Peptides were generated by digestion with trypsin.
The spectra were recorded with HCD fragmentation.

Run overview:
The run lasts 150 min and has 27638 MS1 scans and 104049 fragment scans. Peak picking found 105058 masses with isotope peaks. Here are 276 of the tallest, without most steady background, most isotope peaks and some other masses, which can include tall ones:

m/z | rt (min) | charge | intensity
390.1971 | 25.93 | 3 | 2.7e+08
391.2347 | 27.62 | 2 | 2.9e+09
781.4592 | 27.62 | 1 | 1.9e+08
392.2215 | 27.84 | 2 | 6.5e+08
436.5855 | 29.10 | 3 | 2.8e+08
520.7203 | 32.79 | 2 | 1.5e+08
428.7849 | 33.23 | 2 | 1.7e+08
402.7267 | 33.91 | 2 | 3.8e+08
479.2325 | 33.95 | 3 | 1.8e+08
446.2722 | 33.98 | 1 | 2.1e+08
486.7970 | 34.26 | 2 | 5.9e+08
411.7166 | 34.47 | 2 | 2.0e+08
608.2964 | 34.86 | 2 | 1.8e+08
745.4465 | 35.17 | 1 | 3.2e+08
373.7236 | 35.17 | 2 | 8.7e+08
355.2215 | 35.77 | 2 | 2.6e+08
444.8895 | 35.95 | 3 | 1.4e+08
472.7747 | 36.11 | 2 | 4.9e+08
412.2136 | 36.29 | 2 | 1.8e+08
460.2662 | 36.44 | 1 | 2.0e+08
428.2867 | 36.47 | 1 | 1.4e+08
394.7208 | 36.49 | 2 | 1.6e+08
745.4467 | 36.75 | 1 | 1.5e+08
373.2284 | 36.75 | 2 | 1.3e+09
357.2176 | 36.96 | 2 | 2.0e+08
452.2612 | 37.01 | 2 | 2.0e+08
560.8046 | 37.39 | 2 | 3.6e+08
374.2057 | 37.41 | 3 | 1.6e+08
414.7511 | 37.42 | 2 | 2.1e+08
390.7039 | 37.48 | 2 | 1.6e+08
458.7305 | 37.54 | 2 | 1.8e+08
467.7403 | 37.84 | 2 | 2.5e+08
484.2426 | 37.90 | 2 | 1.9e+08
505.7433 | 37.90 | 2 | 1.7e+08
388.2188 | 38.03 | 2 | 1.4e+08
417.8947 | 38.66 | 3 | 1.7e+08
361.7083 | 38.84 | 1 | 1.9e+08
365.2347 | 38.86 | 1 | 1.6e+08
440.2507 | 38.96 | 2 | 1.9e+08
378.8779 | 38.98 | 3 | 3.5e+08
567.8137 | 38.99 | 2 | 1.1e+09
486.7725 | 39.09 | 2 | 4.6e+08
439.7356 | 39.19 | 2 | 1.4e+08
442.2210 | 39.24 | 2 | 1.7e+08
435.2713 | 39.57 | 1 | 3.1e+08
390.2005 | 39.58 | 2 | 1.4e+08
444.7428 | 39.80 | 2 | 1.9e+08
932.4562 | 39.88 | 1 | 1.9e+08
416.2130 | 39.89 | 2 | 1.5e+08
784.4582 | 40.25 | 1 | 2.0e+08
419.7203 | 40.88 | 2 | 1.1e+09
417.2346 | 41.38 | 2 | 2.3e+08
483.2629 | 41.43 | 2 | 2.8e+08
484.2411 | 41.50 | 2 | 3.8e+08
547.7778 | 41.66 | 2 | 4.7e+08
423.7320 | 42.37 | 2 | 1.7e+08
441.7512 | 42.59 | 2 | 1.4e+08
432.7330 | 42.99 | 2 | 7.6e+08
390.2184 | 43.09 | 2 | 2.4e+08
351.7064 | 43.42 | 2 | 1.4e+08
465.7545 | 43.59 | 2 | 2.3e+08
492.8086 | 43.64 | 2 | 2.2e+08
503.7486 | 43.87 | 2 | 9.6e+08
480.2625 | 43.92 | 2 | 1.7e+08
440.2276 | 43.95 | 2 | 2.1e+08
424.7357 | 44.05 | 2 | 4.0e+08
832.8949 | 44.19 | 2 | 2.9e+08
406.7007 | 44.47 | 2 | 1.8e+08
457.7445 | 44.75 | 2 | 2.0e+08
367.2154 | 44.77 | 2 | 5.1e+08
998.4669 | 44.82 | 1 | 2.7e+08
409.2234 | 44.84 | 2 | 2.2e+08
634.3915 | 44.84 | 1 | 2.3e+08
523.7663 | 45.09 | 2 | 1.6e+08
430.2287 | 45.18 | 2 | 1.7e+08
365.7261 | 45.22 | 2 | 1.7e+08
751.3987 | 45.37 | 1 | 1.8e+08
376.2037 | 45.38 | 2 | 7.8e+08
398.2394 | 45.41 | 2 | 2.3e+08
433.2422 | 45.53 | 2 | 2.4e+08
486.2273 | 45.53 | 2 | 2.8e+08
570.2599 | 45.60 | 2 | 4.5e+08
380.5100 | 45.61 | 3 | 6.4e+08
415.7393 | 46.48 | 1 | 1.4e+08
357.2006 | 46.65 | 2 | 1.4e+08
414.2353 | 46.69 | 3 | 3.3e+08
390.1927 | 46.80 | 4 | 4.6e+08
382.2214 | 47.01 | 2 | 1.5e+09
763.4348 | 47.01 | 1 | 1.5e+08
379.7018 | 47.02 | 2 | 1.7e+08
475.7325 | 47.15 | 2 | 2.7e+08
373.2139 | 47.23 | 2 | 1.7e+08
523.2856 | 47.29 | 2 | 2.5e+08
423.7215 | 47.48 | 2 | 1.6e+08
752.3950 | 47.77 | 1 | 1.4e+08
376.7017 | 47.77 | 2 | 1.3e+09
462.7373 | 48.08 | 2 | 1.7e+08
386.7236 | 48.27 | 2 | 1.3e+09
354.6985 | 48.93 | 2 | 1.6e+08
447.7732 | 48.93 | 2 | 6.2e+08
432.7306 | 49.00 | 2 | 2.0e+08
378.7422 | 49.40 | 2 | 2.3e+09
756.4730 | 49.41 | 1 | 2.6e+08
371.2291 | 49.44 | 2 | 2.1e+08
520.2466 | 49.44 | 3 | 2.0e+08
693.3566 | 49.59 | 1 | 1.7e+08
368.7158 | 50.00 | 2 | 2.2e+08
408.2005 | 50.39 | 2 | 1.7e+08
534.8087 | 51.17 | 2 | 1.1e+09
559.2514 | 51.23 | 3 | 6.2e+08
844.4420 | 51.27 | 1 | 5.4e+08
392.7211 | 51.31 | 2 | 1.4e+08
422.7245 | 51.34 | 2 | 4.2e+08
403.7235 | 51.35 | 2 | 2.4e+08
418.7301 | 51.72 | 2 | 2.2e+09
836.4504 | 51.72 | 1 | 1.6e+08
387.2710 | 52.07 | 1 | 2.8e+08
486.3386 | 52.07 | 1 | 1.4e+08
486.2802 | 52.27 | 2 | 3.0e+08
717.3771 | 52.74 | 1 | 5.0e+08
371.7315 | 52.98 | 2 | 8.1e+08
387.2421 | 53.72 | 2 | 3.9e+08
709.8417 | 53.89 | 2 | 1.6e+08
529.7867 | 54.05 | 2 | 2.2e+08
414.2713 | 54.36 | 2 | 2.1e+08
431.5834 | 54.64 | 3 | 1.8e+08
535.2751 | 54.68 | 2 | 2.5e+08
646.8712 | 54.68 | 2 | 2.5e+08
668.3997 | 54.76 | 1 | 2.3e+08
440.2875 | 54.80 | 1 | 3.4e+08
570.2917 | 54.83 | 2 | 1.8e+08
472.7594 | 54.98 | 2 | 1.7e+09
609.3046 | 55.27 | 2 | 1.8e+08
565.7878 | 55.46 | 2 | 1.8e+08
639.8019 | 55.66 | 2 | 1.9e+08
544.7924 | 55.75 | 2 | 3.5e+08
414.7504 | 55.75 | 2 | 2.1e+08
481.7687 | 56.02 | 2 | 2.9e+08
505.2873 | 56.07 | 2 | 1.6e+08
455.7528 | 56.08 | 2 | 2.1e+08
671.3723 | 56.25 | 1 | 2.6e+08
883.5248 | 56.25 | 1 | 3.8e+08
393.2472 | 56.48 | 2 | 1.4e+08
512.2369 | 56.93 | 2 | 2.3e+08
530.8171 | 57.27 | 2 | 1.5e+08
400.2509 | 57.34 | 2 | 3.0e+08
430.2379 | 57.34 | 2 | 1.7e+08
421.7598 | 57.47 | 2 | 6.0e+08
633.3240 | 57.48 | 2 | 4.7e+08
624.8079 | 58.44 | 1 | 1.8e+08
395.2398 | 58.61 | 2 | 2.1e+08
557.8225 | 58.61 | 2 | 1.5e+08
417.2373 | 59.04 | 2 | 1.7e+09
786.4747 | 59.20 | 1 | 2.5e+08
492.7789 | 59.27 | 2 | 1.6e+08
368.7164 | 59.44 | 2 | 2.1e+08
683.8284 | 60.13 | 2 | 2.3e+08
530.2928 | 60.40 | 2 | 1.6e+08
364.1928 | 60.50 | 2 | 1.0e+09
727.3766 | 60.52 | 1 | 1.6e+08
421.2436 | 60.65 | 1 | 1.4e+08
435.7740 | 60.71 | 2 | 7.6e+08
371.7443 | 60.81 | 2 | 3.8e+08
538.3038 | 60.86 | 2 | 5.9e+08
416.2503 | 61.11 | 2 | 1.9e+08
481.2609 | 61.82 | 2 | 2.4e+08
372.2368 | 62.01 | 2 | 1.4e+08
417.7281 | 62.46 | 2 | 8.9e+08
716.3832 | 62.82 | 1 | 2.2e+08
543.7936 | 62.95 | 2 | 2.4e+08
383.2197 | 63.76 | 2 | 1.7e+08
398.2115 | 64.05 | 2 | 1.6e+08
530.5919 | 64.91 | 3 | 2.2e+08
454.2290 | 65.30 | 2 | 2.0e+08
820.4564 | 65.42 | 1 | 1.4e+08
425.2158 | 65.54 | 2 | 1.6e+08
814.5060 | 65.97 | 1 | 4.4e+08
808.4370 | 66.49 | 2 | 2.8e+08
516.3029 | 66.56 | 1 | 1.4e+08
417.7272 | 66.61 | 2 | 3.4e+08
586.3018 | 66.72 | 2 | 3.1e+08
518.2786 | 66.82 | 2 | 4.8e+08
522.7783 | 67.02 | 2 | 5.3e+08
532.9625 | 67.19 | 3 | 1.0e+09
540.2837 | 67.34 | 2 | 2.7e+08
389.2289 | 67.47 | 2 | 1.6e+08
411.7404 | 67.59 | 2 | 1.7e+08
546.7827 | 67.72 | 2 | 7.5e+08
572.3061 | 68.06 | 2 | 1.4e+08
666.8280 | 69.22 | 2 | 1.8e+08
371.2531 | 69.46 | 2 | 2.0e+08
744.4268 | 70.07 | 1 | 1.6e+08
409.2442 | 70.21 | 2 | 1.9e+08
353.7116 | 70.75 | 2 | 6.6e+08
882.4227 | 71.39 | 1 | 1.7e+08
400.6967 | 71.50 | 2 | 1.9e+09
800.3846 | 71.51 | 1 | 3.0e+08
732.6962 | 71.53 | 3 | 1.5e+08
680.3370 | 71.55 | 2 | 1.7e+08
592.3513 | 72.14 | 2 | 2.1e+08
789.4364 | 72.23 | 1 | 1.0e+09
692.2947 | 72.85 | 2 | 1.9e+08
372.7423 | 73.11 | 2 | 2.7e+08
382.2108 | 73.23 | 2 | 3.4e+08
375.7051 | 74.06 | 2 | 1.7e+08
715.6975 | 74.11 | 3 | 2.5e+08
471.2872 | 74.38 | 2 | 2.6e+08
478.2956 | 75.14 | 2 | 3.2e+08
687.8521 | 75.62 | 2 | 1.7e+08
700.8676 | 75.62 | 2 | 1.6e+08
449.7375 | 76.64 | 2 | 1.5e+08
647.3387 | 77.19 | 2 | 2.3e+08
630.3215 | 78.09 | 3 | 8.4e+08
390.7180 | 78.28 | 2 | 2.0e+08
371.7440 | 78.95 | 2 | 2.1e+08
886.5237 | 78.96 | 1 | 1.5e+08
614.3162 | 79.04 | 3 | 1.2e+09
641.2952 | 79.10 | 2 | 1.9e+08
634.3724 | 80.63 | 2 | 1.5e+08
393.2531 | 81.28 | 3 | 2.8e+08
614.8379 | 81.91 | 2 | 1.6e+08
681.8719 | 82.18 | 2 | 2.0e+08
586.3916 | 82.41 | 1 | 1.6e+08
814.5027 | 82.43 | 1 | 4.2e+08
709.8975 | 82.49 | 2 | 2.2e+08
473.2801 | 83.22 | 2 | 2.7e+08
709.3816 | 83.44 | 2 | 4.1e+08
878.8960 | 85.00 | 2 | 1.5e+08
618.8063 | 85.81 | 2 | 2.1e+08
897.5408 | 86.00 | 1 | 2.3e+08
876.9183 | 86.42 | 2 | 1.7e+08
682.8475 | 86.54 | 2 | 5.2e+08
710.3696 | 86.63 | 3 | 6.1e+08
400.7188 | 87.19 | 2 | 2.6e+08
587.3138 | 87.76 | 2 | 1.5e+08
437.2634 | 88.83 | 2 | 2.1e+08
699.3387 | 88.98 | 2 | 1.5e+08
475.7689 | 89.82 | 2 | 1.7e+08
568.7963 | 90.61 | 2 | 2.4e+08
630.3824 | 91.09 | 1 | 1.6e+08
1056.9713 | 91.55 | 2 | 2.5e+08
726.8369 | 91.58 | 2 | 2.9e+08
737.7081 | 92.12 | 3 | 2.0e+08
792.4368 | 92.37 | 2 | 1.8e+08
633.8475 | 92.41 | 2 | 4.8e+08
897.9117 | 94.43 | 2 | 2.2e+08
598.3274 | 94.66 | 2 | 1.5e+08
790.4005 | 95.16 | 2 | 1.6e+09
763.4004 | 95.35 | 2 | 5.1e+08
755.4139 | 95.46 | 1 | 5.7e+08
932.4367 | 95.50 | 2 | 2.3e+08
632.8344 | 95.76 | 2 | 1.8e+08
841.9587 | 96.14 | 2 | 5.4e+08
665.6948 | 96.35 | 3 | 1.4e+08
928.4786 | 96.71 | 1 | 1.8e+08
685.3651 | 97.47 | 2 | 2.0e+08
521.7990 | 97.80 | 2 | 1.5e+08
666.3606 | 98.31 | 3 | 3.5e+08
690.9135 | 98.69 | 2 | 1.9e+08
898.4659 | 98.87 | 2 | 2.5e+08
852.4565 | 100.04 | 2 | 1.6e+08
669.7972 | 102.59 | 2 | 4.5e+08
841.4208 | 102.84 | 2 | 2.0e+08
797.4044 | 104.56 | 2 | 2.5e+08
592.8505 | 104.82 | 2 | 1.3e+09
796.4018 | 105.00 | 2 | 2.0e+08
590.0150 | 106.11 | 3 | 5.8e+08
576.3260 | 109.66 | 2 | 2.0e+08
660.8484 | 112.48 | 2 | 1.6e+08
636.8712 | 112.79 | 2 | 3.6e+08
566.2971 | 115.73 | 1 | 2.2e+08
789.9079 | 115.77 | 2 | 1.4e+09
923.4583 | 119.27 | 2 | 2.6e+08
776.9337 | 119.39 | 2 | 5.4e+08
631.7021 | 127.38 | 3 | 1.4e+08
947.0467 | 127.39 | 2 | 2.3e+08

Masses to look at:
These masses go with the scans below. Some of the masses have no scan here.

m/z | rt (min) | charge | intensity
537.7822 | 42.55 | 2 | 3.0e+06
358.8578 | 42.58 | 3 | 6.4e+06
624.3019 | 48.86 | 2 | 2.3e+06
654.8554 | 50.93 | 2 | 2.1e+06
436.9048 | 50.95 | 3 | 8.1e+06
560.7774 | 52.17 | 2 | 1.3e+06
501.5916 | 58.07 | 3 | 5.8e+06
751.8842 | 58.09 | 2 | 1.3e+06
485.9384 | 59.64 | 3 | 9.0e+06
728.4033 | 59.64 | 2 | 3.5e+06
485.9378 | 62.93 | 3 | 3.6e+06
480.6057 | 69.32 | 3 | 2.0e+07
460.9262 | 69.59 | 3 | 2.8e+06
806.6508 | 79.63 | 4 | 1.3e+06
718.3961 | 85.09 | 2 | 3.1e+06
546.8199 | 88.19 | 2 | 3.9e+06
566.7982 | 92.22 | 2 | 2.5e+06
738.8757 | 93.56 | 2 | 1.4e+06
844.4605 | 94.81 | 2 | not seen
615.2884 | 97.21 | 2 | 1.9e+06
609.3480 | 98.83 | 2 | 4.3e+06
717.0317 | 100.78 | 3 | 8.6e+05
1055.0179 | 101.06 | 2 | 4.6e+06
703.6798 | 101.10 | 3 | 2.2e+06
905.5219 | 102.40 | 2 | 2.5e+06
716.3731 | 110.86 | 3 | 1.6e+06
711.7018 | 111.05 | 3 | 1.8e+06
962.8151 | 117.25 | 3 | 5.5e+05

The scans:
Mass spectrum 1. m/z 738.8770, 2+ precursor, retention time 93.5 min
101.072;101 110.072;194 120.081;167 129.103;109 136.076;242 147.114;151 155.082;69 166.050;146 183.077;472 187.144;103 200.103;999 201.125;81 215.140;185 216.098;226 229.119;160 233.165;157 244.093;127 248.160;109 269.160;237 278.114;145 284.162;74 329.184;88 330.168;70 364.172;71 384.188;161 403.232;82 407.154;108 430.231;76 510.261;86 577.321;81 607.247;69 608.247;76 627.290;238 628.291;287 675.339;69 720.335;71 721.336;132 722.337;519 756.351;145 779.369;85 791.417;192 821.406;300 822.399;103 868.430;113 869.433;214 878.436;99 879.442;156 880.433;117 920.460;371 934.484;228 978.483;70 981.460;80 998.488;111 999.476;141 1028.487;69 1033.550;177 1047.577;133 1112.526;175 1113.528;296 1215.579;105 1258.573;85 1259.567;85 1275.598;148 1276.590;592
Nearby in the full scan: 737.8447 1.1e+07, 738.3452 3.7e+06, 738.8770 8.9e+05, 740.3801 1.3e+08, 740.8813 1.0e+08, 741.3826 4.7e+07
Fragment assignments: 147.114 = y1; 248.160 = y2; 577.321 = y5; 791.417 = y7; 920.460 = y8; 1033.550 = y9; 229.119 = b2; 330.168 = b3; 129.103 = y1-H2O; 201.125 = a2
First choice: LDTNLEDVTDITK
Reliability: 90%
Probable second peptide in the scan: ITSQLIVPDSFEK [z=2] - 215.140 = b2; 430.231 = b4; 510.261 = y4; 722.337 = y6; 821.406 = y7; 1047.577 = y9

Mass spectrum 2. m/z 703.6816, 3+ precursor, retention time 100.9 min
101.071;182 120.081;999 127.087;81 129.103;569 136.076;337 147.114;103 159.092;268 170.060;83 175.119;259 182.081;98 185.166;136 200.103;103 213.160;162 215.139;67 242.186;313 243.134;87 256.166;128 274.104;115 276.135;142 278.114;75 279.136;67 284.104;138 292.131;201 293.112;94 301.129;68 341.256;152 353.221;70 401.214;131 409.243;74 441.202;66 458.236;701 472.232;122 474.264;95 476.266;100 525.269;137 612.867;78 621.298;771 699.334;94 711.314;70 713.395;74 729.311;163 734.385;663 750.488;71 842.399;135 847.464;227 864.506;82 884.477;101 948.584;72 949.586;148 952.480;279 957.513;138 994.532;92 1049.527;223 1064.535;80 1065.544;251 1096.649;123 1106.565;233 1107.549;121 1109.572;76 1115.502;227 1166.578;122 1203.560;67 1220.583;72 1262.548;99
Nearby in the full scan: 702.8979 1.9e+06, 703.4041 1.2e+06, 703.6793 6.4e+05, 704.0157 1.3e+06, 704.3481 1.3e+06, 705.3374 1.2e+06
Fragment assignments: 175.119 = y1; 401.214 = y3; 458.236 = y4; 621.298 = y5; 734.385 = y6; 847.464 = y7; 994.532 = y8; 1109.572 = y9; 1166.578 = y10; 729.311 = b7; 842.399 = b8; 1115.502 = b11; 1262.548 = b12; 441.202 = y4-NH3; 711.314 = b7-H2O; 215.139 = LT internal; 274.104 = TGD internal; 101.071 = Q immonium; 120.081 = F immonium; 136.076 = Y immonium
First choice: NPQSSSQLTGDFIIYGPER
Reliability: 99%

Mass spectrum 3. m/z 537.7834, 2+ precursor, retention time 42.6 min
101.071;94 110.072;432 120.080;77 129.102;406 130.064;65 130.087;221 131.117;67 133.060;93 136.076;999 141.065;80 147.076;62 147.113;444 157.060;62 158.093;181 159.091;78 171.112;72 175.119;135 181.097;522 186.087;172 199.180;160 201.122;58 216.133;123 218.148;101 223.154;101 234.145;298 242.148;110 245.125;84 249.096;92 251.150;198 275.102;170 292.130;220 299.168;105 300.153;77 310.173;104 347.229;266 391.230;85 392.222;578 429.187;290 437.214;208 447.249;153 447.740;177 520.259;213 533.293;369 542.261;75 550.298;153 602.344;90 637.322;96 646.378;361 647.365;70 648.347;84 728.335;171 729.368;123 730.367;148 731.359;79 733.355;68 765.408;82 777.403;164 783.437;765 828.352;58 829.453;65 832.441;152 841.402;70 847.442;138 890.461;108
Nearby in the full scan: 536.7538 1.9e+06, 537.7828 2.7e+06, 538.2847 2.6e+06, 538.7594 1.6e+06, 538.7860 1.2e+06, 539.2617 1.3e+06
Fragment assignments: 147.113 = y1; 234.145 = y2; 347.229 = y3; 533.293 = y5; 646.378 = y6; 783.437 = y7; 392.222 = y7^2+; 292.130 = b2; 429.187 = b3; 728.335 = b6; 129.102 = y1-H2O; 130.087 = y1-NH3; 216.133 = y2-H2O; 447.249 = y8-H2O^2+; 447.740 = y8-NH3^2+; 275.102 = b2-NH3; 201.122 = LS internal; 223.154 = HL-CO internal; 251.150 = HL internal; 437.214 = HLAD internal; 101.071 = Q immonium; 110.072 = H immonium; 136.076 = Y immonium
First choice: YQHLADLSK
Reliability: 99%

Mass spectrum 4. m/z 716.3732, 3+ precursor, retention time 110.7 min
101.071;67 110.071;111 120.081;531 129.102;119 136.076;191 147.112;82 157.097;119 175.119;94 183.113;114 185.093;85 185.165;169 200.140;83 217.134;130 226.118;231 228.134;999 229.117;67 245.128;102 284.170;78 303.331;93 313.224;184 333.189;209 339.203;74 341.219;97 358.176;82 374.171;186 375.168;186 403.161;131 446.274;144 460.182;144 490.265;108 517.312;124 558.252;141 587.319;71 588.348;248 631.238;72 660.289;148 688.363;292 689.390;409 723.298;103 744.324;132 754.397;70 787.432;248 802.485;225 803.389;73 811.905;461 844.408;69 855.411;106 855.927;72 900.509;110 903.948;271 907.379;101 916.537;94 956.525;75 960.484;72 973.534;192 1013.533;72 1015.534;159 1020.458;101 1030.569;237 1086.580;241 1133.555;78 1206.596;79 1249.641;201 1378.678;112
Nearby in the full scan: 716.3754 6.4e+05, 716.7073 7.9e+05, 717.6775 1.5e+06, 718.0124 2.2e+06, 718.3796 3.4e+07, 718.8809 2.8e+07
Fragment assignments: 147.112 = y1; 284.170 = y2; 587.319 = y5; 688.363 = y6; 787.432 = y7; 900.509 = y8; 1015.534 = y9; 1086.580 = y10; 1249.641 = y11; 1378.678 = y12; 811.905 = y14^2+; 855.411 = y15^2+; 903.948 = y16^2+; 960.484 = y17^2+; 228.134 = b3; 341.219 = b4; 129.102 = y1-H2O; 803.389 = y14-NH3^2+; 101.071 = a2; 200.140 = a3; 313.224 = a4; 157.097 = GV internal; 185.093 = PS internal; 217.134 = PF-CO internal; 229.117 = DI internal; 245.128 = PF internal; 374.171 = PFE internal; 558.252 = PSPFE internal; 723.298 = PFEYAD internal; 110.071 = H immonium; 120.081 = F immonium; 136.076 = Y immonium
First choice: AGVIPSPFEYADIVTTTTHK
Reliability: 99%

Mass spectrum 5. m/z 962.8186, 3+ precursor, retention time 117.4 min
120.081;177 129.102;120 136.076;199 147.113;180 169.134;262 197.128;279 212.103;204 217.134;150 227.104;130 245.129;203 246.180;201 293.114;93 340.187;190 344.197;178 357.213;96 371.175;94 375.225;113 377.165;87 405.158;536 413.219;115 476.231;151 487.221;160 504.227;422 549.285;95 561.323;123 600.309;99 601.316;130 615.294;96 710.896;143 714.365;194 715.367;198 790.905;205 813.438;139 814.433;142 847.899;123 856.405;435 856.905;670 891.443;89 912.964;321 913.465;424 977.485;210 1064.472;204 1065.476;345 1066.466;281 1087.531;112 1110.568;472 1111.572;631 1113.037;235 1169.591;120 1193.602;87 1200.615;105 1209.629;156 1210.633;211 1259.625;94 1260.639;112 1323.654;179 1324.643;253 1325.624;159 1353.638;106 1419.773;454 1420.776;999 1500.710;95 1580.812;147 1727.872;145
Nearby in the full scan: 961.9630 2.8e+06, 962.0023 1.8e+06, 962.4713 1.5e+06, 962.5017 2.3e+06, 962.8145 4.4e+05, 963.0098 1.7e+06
Fragment assignments: 147.113 = y1; 977.485 = y8; 1113.037 = y20^2+; 1169.591 = y21^2+; 129.102 = y1-H2O; 357.213 = y3-NH3; 615.294 = y5-NH3; 715.367 = y6-H2O; 1259.625 = y11-NH3; 120.081 = F immonium; 136.076 = Y immonium; 1260.639 = y11-NH3 13C
First choice: AYGSVALGGPFNLTDFNGKPFTEENLK
Reliability: 60%

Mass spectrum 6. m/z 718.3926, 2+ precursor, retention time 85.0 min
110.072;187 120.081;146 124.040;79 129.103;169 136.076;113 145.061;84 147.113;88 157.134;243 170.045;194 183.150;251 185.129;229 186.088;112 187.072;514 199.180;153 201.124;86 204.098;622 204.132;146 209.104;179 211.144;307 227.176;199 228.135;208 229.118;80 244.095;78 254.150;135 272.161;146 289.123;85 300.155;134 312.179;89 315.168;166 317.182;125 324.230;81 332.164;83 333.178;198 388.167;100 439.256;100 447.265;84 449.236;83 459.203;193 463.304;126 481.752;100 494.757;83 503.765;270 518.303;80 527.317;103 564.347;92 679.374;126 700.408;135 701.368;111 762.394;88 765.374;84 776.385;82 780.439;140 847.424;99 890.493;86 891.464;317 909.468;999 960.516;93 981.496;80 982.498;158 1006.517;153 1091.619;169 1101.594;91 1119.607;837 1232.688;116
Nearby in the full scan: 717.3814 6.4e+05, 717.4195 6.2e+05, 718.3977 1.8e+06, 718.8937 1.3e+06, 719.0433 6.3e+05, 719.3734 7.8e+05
Fragment assignments: 204.098 = y2; 317.182 = y3; 527.317 = y5; 227.176 = b2; 463.304 = b4; 564.347 = b5; 679.374 = b6; 909.468 = b8; 1006.517 = b9; 503.765 = b9^2+; 1119.607 = b10; 1232.688 = b11; 186.088 = y2-H2O; 187.072 = y2-NH3; 300.155 = y3-NH3; 891.464 = b8-H2O; 494.757 = b9-H2O^2+; 1101.594 = b10-H2O; 199.180 = a2; 183.150 = PL-CO internal; 211.144 = PL internal; 228.135 = IN internal; 324.230 = PLI internal; 110.072 = H immonium
First choice: IIVHTDTEPLINA
Reliability: 99%

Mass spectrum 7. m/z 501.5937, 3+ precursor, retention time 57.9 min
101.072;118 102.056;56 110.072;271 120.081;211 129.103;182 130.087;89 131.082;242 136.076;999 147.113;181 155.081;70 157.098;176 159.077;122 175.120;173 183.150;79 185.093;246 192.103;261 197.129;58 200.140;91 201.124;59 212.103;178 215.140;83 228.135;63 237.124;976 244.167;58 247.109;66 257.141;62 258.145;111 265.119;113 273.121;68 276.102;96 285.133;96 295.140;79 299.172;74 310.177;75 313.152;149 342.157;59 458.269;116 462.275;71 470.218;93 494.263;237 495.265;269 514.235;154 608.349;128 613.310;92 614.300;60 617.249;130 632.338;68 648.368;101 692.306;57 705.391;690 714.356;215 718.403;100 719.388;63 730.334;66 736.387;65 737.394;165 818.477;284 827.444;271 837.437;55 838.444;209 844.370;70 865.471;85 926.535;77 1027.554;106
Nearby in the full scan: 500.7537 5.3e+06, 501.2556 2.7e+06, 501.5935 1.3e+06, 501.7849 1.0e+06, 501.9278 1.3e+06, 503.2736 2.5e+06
Fragment assignments: 175.120 = y1; 514.235 = y4; 613.310 = y5; 714.356 = y6; 827.444 = y7; 1027.554 = y9; 265.119 = b2; 273.121 = y2-NH3; 247.109 = b2-H2O; 237.124 = a2; 295.140 = PNT-H2O internal; 313.152 = PNT internal; 110.072 = H immonium; 136.076 = Y immonium
First choice: TYPNTVLTVSHDR
Reliability: 99%

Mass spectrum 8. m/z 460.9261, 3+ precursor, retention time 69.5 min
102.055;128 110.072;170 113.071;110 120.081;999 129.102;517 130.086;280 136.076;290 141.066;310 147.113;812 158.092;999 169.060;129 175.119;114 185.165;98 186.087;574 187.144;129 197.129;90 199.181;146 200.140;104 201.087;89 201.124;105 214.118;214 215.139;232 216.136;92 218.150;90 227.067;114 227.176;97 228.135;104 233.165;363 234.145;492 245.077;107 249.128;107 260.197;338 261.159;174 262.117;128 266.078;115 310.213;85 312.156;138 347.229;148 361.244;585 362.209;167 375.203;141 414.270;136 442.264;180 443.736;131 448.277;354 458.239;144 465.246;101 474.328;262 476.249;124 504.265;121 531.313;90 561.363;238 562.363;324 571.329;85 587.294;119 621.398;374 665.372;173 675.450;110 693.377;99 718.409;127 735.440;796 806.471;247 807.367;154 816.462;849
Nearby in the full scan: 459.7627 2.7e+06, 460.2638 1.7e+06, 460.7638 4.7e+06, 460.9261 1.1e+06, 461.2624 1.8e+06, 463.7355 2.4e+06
Fragment assignments: 147.113 = y1; 218.150 = y2; 414.270 = y4; 665.372 = y6; 504.265 = y9^2+; 261.159 = b2; 129.102 = y1-H2O; 130.086 = y1-NH3; 200.140 = y2-H2O; 201.124 = y2-NH3; 233.165 = a2; 375.203 = FLN internal; 102.055 = E immonium; 110.072 = H immonium; 120.081 = F immonium
First choice: IFLNEVHNPVAK
Reliability: 99%

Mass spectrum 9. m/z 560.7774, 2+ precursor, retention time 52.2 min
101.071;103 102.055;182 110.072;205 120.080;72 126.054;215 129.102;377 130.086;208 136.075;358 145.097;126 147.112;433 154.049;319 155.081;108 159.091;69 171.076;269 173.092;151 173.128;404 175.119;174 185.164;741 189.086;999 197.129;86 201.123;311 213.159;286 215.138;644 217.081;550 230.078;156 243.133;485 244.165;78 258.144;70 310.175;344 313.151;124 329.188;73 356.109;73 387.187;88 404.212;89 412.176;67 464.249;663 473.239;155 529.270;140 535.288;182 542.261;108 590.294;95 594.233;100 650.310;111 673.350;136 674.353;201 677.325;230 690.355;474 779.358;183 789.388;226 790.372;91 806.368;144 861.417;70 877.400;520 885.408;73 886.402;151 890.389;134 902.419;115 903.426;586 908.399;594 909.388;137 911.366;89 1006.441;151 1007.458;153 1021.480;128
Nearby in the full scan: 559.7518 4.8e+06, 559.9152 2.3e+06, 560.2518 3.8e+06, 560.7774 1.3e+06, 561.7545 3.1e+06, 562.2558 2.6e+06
Fragment assignments: 147.112 = y1; 310.175 = y2; 464.249 = y4; 535.288 = y5; 650.310 = y6; 779.358 = y7; 908.399 = y8; 1021.480 = y9; 213.159 = b2; 129.102 = y1-H2O; 130.086 = y1-NH3; 890.389 = y8-H2O; 185.164 = a2; 102.055 = E immonium; 136.075 = Y immonium
First choice: VLEEDAPGYK
Reliability: 99%

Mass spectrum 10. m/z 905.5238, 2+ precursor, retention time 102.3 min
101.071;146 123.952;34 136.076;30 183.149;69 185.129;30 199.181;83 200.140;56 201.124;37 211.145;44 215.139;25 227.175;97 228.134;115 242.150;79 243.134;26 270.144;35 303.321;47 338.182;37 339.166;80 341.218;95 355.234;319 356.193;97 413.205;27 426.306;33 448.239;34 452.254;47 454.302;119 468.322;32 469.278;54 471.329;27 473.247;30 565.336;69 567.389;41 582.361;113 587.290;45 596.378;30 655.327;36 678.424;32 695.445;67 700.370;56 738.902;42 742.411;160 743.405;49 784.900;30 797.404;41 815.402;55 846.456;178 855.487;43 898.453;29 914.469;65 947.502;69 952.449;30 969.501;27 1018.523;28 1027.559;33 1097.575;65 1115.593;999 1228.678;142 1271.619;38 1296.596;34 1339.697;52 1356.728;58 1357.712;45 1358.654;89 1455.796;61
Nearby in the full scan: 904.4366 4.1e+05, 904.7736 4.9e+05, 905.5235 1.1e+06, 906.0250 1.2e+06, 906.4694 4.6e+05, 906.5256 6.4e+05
Fragment assignments: 448.239 = y4; 846.456 = y8; 947.502 = y9; 1115.593 = y11; 1228.678 = y12; 1356.728 = y13; 1455.796 = y14; 227.175 = b2; 355.234 = b3; 454.302 = b4; 582.361 = b5; 695.445 = b6; 200.140 = y2-H2O; 201.124 = y2-NH3; 1097.575 = y11-H2O; 1339.697 = y13-NH3; 565.336 = b5-NH3; 678.424 = b6-NH3; 199.181 = a2; 426.306 = a4; 183.149 = IP-CO internal; 211.145 = IP internal; 215.139 = LE-CO internal; 228.134 = QV internal; 242.150 = LQ internal; 243.134 = LE internal; 270.144 = PAT internal; 341.218 = LQV internal; 356.193 = QVQ internal; 469.278 = LQVQ internal; 101.071 = Q immonium
First choice: LLQVQIPATPTSLETAK
Reliability: 99%

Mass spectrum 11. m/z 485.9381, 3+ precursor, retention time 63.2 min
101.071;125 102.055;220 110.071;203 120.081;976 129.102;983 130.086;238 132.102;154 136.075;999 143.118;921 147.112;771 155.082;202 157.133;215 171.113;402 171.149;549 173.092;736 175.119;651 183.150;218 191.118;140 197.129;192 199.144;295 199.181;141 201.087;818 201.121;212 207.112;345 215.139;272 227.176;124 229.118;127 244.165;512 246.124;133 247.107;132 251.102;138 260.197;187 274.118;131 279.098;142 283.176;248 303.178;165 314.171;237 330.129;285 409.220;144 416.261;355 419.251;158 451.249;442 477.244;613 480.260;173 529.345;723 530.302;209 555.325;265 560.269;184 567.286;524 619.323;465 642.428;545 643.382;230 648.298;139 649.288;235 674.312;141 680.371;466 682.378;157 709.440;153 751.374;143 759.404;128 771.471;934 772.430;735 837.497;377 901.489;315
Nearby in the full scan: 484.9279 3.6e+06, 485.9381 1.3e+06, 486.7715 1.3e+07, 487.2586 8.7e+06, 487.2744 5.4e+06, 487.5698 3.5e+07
Fragment assignments: -
First choice: unknown

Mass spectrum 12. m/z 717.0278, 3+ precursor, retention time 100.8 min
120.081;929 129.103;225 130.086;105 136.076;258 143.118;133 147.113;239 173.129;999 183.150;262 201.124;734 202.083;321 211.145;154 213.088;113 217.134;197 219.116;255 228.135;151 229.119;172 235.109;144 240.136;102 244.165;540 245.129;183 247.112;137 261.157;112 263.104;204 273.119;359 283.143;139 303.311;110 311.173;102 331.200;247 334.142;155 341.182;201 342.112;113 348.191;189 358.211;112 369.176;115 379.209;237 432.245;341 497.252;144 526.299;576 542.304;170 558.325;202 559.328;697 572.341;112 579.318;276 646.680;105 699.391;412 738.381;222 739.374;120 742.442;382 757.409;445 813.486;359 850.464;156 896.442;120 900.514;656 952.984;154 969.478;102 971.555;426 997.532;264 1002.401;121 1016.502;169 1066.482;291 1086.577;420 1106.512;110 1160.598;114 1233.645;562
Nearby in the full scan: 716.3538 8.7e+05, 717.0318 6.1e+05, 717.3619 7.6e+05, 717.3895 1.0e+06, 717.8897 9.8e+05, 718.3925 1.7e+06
Fragment assignments: 147.113 = y1; 244.165 = y2; 526.299 = y5; 738.381 = y7; 952.984 = y16^2+; 245.129 = b2; 358.211 = b3; 896.442 = b15^2+; 129.103 = y1-H2O; 130.086 = y1-NH3; 341.182 = y3-NH3; 217.134 = a2; 120.081 = F immonium; 136.076 = Y immonium
First choice: FPLEIRPFYTM(ox)PDPANPK
Reliability: 90%

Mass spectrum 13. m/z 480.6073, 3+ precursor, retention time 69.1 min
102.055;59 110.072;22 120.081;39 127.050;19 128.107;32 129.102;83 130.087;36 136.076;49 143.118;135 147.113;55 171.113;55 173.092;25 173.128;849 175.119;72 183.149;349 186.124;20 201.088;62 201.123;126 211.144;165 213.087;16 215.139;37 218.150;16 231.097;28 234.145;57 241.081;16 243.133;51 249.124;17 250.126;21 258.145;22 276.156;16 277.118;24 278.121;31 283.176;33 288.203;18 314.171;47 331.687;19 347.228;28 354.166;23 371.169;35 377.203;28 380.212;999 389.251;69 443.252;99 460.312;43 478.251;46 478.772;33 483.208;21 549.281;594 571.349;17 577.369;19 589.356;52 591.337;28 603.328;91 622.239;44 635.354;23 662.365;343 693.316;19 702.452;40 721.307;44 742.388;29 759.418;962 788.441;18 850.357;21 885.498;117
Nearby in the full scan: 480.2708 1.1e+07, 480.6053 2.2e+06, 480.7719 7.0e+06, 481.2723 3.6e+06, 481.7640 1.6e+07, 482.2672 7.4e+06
Fragment assignments: 175.119 = y1; 603.328 = y5; 788.441 = y7; 885.498 = y8; 443.252 = y8^2+; 478.772 = y9^2+; 635.354 = y12^2+; 171.113 = b2; 143.118 = a2; 102.055 = E immonium
First choice: GLAELAPGKPVTMR
Reliability: 75%

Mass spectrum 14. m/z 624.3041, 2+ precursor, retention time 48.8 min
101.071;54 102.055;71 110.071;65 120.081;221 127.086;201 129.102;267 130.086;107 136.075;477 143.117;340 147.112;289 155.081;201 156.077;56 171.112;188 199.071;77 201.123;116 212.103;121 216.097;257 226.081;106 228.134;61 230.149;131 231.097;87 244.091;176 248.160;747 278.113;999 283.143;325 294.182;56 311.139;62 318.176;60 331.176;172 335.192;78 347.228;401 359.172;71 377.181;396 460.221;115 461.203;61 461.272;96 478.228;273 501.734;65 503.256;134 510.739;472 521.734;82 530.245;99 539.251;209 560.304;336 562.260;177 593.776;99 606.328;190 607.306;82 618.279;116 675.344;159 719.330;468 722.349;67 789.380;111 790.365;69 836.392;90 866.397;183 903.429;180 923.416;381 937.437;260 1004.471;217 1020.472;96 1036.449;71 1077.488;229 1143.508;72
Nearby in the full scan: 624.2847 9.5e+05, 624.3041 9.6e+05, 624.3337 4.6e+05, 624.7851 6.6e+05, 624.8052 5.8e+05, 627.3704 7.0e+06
Fragment assignments: 147.112 = y1; 318.176 = y3; 503.256 = y5; 618.279 = y6; 719.330 = y7; 866.397 = y8; 923.416 = y9; 1020.472 = y10; 510.739 = y10^2+; 1077.488 = y11; 539.251 = y11^2+; 171.112 = b2; 228.134 = b3; 129.102 = y1-H2O; 130.086 = y1-NH3; 501.734 = y10-H2O^2+; 530.245 = y11-H2O^2+; 143.117 = a2; 212.103 = GPG internal; 359.172 = GPGF internal; 120.081 = F immonium
First choice: AVGPGFTDANGNK
Reliability: 99%

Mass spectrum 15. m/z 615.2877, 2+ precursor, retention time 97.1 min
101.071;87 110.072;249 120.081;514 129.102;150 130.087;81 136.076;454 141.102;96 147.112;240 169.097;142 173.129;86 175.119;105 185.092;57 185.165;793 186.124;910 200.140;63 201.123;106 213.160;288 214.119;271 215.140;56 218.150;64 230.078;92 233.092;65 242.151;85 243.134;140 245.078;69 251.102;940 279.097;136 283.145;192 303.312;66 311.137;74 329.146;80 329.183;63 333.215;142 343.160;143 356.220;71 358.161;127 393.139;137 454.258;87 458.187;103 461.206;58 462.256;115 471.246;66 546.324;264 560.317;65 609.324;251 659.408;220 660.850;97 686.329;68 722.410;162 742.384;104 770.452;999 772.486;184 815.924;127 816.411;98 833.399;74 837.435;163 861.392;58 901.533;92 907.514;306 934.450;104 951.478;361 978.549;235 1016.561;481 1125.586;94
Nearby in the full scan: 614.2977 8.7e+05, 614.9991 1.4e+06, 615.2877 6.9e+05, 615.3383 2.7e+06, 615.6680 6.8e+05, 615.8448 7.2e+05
Fragment assignments: 147.112 = y1; 333.215 = y3; 462.256 = y4; 609.324 = y5; 722.410 = y6; 837.435 = y7; 951.478 = y8; 279.097 = b2; 393.139 = b3; 129.102 = y1-H2O; 130.087 = y1-NH3; 934.450 = y8-NH3; 251.102 = a2; 343.160 = NDL internal; 120.081 = F immonium; 136.076 = Y immonium
First choice: DYNDLFESVK
Reliability: 99%

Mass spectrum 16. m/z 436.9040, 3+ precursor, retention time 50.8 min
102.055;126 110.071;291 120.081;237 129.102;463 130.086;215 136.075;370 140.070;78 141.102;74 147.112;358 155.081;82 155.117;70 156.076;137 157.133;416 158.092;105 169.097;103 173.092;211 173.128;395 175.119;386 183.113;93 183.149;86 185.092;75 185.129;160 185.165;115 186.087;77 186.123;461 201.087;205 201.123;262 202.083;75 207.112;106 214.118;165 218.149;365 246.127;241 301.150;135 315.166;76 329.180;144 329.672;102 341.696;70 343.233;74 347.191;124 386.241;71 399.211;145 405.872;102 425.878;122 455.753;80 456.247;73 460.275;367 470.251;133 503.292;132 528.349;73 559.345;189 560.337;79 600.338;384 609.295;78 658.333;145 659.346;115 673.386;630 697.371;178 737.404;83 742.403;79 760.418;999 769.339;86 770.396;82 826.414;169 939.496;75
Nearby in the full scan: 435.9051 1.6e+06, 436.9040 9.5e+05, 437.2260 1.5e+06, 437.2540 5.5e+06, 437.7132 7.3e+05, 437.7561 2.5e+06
Fragment assignments: 175.119 = y1; 503.292 = y4; 697.371 = y6; 826.414 = y7; 939.496 = y8; 470.251 = y8^2+; 185.129 = b2; 158.092 = y1-NH3; 157.133 = a2; 102.055 = E immonium; 110.071 = H immonium
First choice: ALNALEGHSQLR
Reliability: 90%

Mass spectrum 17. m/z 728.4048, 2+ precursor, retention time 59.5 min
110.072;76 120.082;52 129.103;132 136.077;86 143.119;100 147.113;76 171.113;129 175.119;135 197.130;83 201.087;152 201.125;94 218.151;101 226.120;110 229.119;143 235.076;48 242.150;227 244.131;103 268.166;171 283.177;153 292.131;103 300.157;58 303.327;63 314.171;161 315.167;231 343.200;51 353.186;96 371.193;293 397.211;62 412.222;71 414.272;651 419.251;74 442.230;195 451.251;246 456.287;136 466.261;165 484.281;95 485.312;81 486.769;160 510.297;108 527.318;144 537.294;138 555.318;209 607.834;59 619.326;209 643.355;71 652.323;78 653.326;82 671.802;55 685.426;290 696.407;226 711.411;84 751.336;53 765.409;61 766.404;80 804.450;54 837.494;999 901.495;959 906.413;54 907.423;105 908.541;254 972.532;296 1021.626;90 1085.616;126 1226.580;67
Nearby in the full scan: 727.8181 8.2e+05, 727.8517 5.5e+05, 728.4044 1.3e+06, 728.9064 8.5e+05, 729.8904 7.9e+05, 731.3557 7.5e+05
Fragment assignments: 175.119 = y1; 619.326 = y5; 804.450 = y7; 901.495 = y8; 451.251 = y8^2+; 972.532 = y9; 486.769 = y9^2+; 1085.616 = y10; 607.834 = y11^2+; 643.355 = y12^2+; 171.113 = b2; 242.150 = b3; 371.193 = b4; 484.281 = b5; 555.318 = b6; 837.494 = b9; 419.251 = b9^2+; 353.186 = b4-H2O; 143.119 = a2; 343.200 = a4; 527.318 = a6; 696.407 = parent-CH4SO^2+; 197.130 = PV internal; 201.087 = AE internal; 201.125 = VT internal; 226.120 = APG internal; 283.177 = PGK internal; 314.171 = LAE internal
First choice: GLAELAPGKPVTM(ox)R
Reliability: 99%

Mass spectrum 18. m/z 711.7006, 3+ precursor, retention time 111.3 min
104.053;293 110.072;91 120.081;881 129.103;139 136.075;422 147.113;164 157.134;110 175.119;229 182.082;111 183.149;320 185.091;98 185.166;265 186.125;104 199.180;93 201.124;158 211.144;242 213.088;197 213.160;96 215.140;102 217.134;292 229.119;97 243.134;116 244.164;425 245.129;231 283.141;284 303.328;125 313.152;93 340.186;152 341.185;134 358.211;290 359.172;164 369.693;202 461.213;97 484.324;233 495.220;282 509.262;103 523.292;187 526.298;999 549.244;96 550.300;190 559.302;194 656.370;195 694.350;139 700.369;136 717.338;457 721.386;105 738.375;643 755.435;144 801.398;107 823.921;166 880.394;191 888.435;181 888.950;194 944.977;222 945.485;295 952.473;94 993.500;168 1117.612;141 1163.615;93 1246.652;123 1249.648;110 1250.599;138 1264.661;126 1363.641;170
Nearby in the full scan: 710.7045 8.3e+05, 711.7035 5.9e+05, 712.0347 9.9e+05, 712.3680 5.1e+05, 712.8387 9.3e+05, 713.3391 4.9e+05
Compared with scan 12, this peptide measures about 15.98 Da lighter. Shared peaks include that scan's b2, b3, y1, y2, y5 and y7. Shifted by that mass, divided by the ion's charge: scan 12's b15^2+ to 888.435, y16^2+ to 944.977.
Fragment assignments: 147.113 = y1; 244.164 = y2; 526.298 = y5; 738.375 = y7; 369.693 = y7^2+; 823.921 = y14^2+; 944.977 = y16^2+; 993.500 = y17^2+; 245.129 = b2; 358.211 = b3; 1163.615 = b9; 1264.661 = b10; 888.435 = b15^2+; 129.103 = y1-H2O; 341.185 = y3-NH3; 509.262 = y5-NH3; 952.473 = y9-H2O; 1246.652 = b10-H2O; 217.134 = a2; 183.149 = PL-CO internal; 185.091 = PD-CO internal; 211.144 = PL internal; 213.088 = PD internal; 215.140 = LE-CO internal; 243.134 = LE internal; 283.141 = PAN internal; 340.186 = PLE internal; 495.220 = PDPAN internal; 104.053 = M immonium; 120.081 = F immonium; 136.075 = Y immonium; 945.485 = y16^2+ 13C
First choice: FPLEIRPFYTMPDPANPK
Reliability: 99%

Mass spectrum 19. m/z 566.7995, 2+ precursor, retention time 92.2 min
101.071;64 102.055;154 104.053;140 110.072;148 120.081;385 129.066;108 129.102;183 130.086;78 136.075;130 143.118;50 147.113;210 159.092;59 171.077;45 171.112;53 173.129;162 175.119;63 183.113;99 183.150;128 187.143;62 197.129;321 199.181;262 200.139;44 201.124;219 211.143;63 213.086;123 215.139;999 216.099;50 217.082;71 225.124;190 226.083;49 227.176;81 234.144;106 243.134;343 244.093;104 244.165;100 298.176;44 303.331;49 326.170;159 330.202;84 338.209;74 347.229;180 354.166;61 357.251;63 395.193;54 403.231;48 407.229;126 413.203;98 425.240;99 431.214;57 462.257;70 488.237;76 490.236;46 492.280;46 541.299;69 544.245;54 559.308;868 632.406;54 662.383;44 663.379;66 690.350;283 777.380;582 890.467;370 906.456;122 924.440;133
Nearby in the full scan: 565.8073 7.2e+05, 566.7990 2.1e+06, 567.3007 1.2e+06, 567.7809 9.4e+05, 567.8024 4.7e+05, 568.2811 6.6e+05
Fragment assignments: 147.113 = y1; 234.144 = y2; 347.229 = y3; 462.257 = y4; 559.308 = y5; 690.350 = y6; 777.380 = y7; 890.467 = y8; 243.134 = b2; 129.102 = y1-H2O; 130.086 = y1-NH3; 330.202 = y3-NH3; 541.299 = y5-H2O; 225.124 = b2-H2O; 338.209 = b3-H2O; 425.240 = b4-H2O; 102.055 = a1; 215.139 = a2; 173.129 = LS-CO internal; 183.113 = LS-H2O internal; 199.181 = IL-CO internal; 201.124 = LS internal; 213.086 = PD internal; 227.176 = IL internal; 326.170 = PDL internal; 413.203 = PDLS internal; 104.053 = M immonium
First choice: EILSMPDLSK
Reliability: 99%

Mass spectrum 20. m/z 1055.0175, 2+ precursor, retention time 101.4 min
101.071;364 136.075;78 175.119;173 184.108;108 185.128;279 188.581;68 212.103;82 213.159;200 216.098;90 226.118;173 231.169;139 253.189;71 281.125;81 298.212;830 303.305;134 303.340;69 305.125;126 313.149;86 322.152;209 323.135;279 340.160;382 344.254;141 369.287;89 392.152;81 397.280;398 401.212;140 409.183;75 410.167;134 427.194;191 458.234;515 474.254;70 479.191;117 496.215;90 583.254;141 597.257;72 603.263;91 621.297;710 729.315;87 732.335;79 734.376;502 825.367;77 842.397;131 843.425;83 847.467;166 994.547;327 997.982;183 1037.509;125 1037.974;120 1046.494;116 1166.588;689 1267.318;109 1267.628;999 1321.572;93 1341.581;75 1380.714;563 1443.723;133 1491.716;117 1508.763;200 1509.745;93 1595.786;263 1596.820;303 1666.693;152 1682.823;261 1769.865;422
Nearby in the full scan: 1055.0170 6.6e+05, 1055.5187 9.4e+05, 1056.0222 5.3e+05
Same neutral mass as scan 2, at another charge and at about the same time. Recurring here: that scan's y1, y3, y4, y5, y6, y7, y8 and y10.
Fragment assignments: 175.119 = y1; 401.212 = y3; 458.234 = y4; 621.297 = y5; 734.376 = y6; 847.467 = y7; 994.547 = y8; 1166.588 = y10; 1267.628 = y11; 1380.714 = y12; 1508.763 = y13; 1595.786 = y14; 1682.823 = y15; 1769.865 = y16; 997.982 = y18^2+; 212.103 = b2; 340.160 = b3; 427.194 = b4; 729.315 = b7; 842.397 = b8; 322.152 = b3-H2O; 323.135 = b3-NH3; 409.183 = b4-H2O; 410.167 = b4-NH3; 496.215 = b5-H2O; 583.254 = b6-H2O; 825.367 = b8-NH3; 184.108 = a2; 1046.494 = parent-NH3^2+; 216.098 = QS internal; 226.118 = PQ internal; 313.149 = PQS internal; 101.071 = Q immonium; 136.075 = Y immonium
First choice: NPQSSSQLTGDFIIYGPER
Reliability: 99%

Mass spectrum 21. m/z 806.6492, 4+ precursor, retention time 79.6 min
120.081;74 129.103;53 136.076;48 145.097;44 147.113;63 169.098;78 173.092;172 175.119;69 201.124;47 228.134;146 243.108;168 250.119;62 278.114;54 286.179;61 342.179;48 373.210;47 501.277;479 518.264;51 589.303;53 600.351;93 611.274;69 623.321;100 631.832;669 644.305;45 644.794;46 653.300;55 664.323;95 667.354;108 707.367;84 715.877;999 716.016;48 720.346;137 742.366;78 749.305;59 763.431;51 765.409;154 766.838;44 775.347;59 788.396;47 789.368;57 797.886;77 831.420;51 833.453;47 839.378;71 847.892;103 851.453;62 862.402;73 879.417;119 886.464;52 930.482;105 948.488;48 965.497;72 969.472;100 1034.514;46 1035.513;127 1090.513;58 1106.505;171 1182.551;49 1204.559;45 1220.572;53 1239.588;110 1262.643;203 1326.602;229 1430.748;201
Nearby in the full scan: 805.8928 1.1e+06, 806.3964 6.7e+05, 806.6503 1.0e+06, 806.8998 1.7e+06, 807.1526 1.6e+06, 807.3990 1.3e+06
Fragment assignments: 175.119 = y1; 501.277 = y4; 600.351 = y5; 851.453 = y7; 965.497 = y8; 1262.643 = y11; 631.832 = y11^2+; 667.354 = y12^2+; 1430.748 = y13; 715.877 = y13^2+; 765.409 = y14^2+; 886.464 = y16^2+; 228.134 = b2; 664.323 = b6; 879.417 = b8; 1090.513 = b10; 1204.559 = b11; 653.300 = b12^2+; 847.892 = b15^2+; 833.453 = y7-H2O; 623.321 = y11-NH3^2+; 707.367 = y13-NH3^2+; 862.402 = b8-NH3; 644.305 = b12-H2O^2+; 644.794 = b12-NH3^2+; 775.347 = b14-NH3^2+; 839.378 = b15-NH3^2+; 145.097 = AT-CO internal; 169.098 = PA internal; 173.092 = AT internal; 201.124 = SL internal; 243.108 = NQ internal; 342.179 = NQV internal; 120.081 = F immonium
First choice: LNMPHATNPNNTFNQVPAPSLNNHVPTQR
Reliability: 99%

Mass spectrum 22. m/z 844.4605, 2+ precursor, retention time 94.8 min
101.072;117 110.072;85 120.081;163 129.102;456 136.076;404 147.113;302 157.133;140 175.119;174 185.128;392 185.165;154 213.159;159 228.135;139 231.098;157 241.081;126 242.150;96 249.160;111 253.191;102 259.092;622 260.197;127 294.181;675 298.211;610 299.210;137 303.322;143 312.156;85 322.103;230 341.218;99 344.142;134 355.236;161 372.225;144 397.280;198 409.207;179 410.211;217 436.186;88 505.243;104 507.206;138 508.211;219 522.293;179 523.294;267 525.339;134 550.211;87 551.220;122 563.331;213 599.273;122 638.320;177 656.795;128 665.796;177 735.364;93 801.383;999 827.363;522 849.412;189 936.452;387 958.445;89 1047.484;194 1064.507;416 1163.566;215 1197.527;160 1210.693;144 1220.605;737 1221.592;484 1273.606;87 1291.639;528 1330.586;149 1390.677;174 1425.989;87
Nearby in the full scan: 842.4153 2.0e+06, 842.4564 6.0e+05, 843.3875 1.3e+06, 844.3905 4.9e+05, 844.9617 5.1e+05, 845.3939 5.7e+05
Fragment assignments: 175.119 = y1; 563.331 = y4; 735.364 = y6; 849.412 = y7; 936.452 = y8; 1064.507 = y9; 1163.566 = y10; 1220.605 = y11; 1291.639 = y12; 185.128 = b2; 298.211 = b3; 397.280 = b4; 525.339 = b6; 1047.484 = y9-NH3; 1273.606 = y12-H2O; 157.133 = a2; 228.135 = VAG internal; 341.218 = IVAG internal; 101.072 = Q immonium; 120.081 = F immonium
First choice: AIIVAGVQSNGDQFLR
Reliability: 99%

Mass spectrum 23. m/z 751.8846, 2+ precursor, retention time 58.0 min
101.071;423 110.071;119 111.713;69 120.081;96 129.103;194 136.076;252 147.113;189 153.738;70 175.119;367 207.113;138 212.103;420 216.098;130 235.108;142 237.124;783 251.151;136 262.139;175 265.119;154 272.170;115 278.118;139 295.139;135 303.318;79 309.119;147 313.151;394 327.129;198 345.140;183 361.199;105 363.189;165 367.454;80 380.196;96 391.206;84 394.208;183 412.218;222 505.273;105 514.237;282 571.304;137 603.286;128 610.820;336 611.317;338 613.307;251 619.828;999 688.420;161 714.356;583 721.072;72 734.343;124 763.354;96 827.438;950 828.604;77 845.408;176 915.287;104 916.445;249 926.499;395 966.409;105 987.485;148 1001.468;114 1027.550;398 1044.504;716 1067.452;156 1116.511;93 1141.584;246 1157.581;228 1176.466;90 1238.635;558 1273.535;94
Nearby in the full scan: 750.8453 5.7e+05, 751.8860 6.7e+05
Same neutral mass as scan 7, at another charge and at about the same time. Recurring here: that scan's b2, y1, y4, y5, y6, y7 and y9.
Fragment assignments: 175.119 = y1; 514.237 = y4; 613.307 = y5; 714.356 = y6; 827.438 = y7; 926.499 = y8; 1027.550 = y9; 1141.584 = y10; 571.304 = y10^2+; 1238.635 = y11; 619.828 = y11^2+; 265.119 = b2; 505.273 = y9-H2O^2+; 610.820 = y11-H2O^2+; 611.317 = y11-NH3^2+; 237.124 = a2; 212.103 = PN internal; 216.098 = NT internal; 295.139 = PNT-H2O internal; 313.151 = PNT internal; 412.218 = PNTV internal; 110.071 = H immonium; 136.076 = Y immonium
First choice: TYPNTVLTVSHDR
Reliability: 99%

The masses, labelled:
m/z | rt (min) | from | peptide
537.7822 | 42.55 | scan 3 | YQHLADLSK
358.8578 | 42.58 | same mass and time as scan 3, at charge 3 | YQHLADLSK
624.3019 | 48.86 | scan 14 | AVGPGFTDANGNK
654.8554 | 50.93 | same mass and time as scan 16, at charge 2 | ALNALEGHSQLR
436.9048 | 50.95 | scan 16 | ALNALEGHSQLR
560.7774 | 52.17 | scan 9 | VLEEDAPGYK
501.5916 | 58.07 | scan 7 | TYPNTVLTVSHDR
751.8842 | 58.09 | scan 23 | TYPNTVLTVSHDR
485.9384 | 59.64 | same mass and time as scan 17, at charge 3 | GLAELAPGKPVTM(ox)R
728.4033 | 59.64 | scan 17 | GLAELAPGKPVTM(ox)R
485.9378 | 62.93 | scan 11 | no label
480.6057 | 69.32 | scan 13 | GLAELAPGKPVTMR (uncertain)
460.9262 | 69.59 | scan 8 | IFLNEVHNPVAK
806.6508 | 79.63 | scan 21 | LNMPHATNPNNTFNQVPAPSLNNHVPTQR
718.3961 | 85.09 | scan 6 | IIVHTDTEPLINA
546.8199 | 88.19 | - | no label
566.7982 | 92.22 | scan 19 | EILSMPDLSK
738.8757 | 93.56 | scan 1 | LDTNLEDVTDITK
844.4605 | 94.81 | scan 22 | AIIVAGVQSNGDQFLR
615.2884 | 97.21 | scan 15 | DYNDLFESVK
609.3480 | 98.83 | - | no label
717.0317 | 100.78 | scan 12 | FPLEIRPFYTM(ox)PDPANPK
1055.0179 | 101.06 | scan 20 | NPQSSSQLTGDFIIYGPER
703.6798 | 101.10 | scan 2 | NPQSSSQLTGDFIIYGPER
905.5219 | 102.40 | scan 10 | LLQVQIPATPTSLETAK
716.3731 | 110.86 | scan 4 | AGVIPSPFEYADIVTTTTHK
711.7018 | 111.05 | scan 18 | FPLEIRPFYTMPDPANPK
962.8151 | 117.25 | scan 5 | AYGSVALGGPFNLTDFNGKPFTEENLK (uncertain)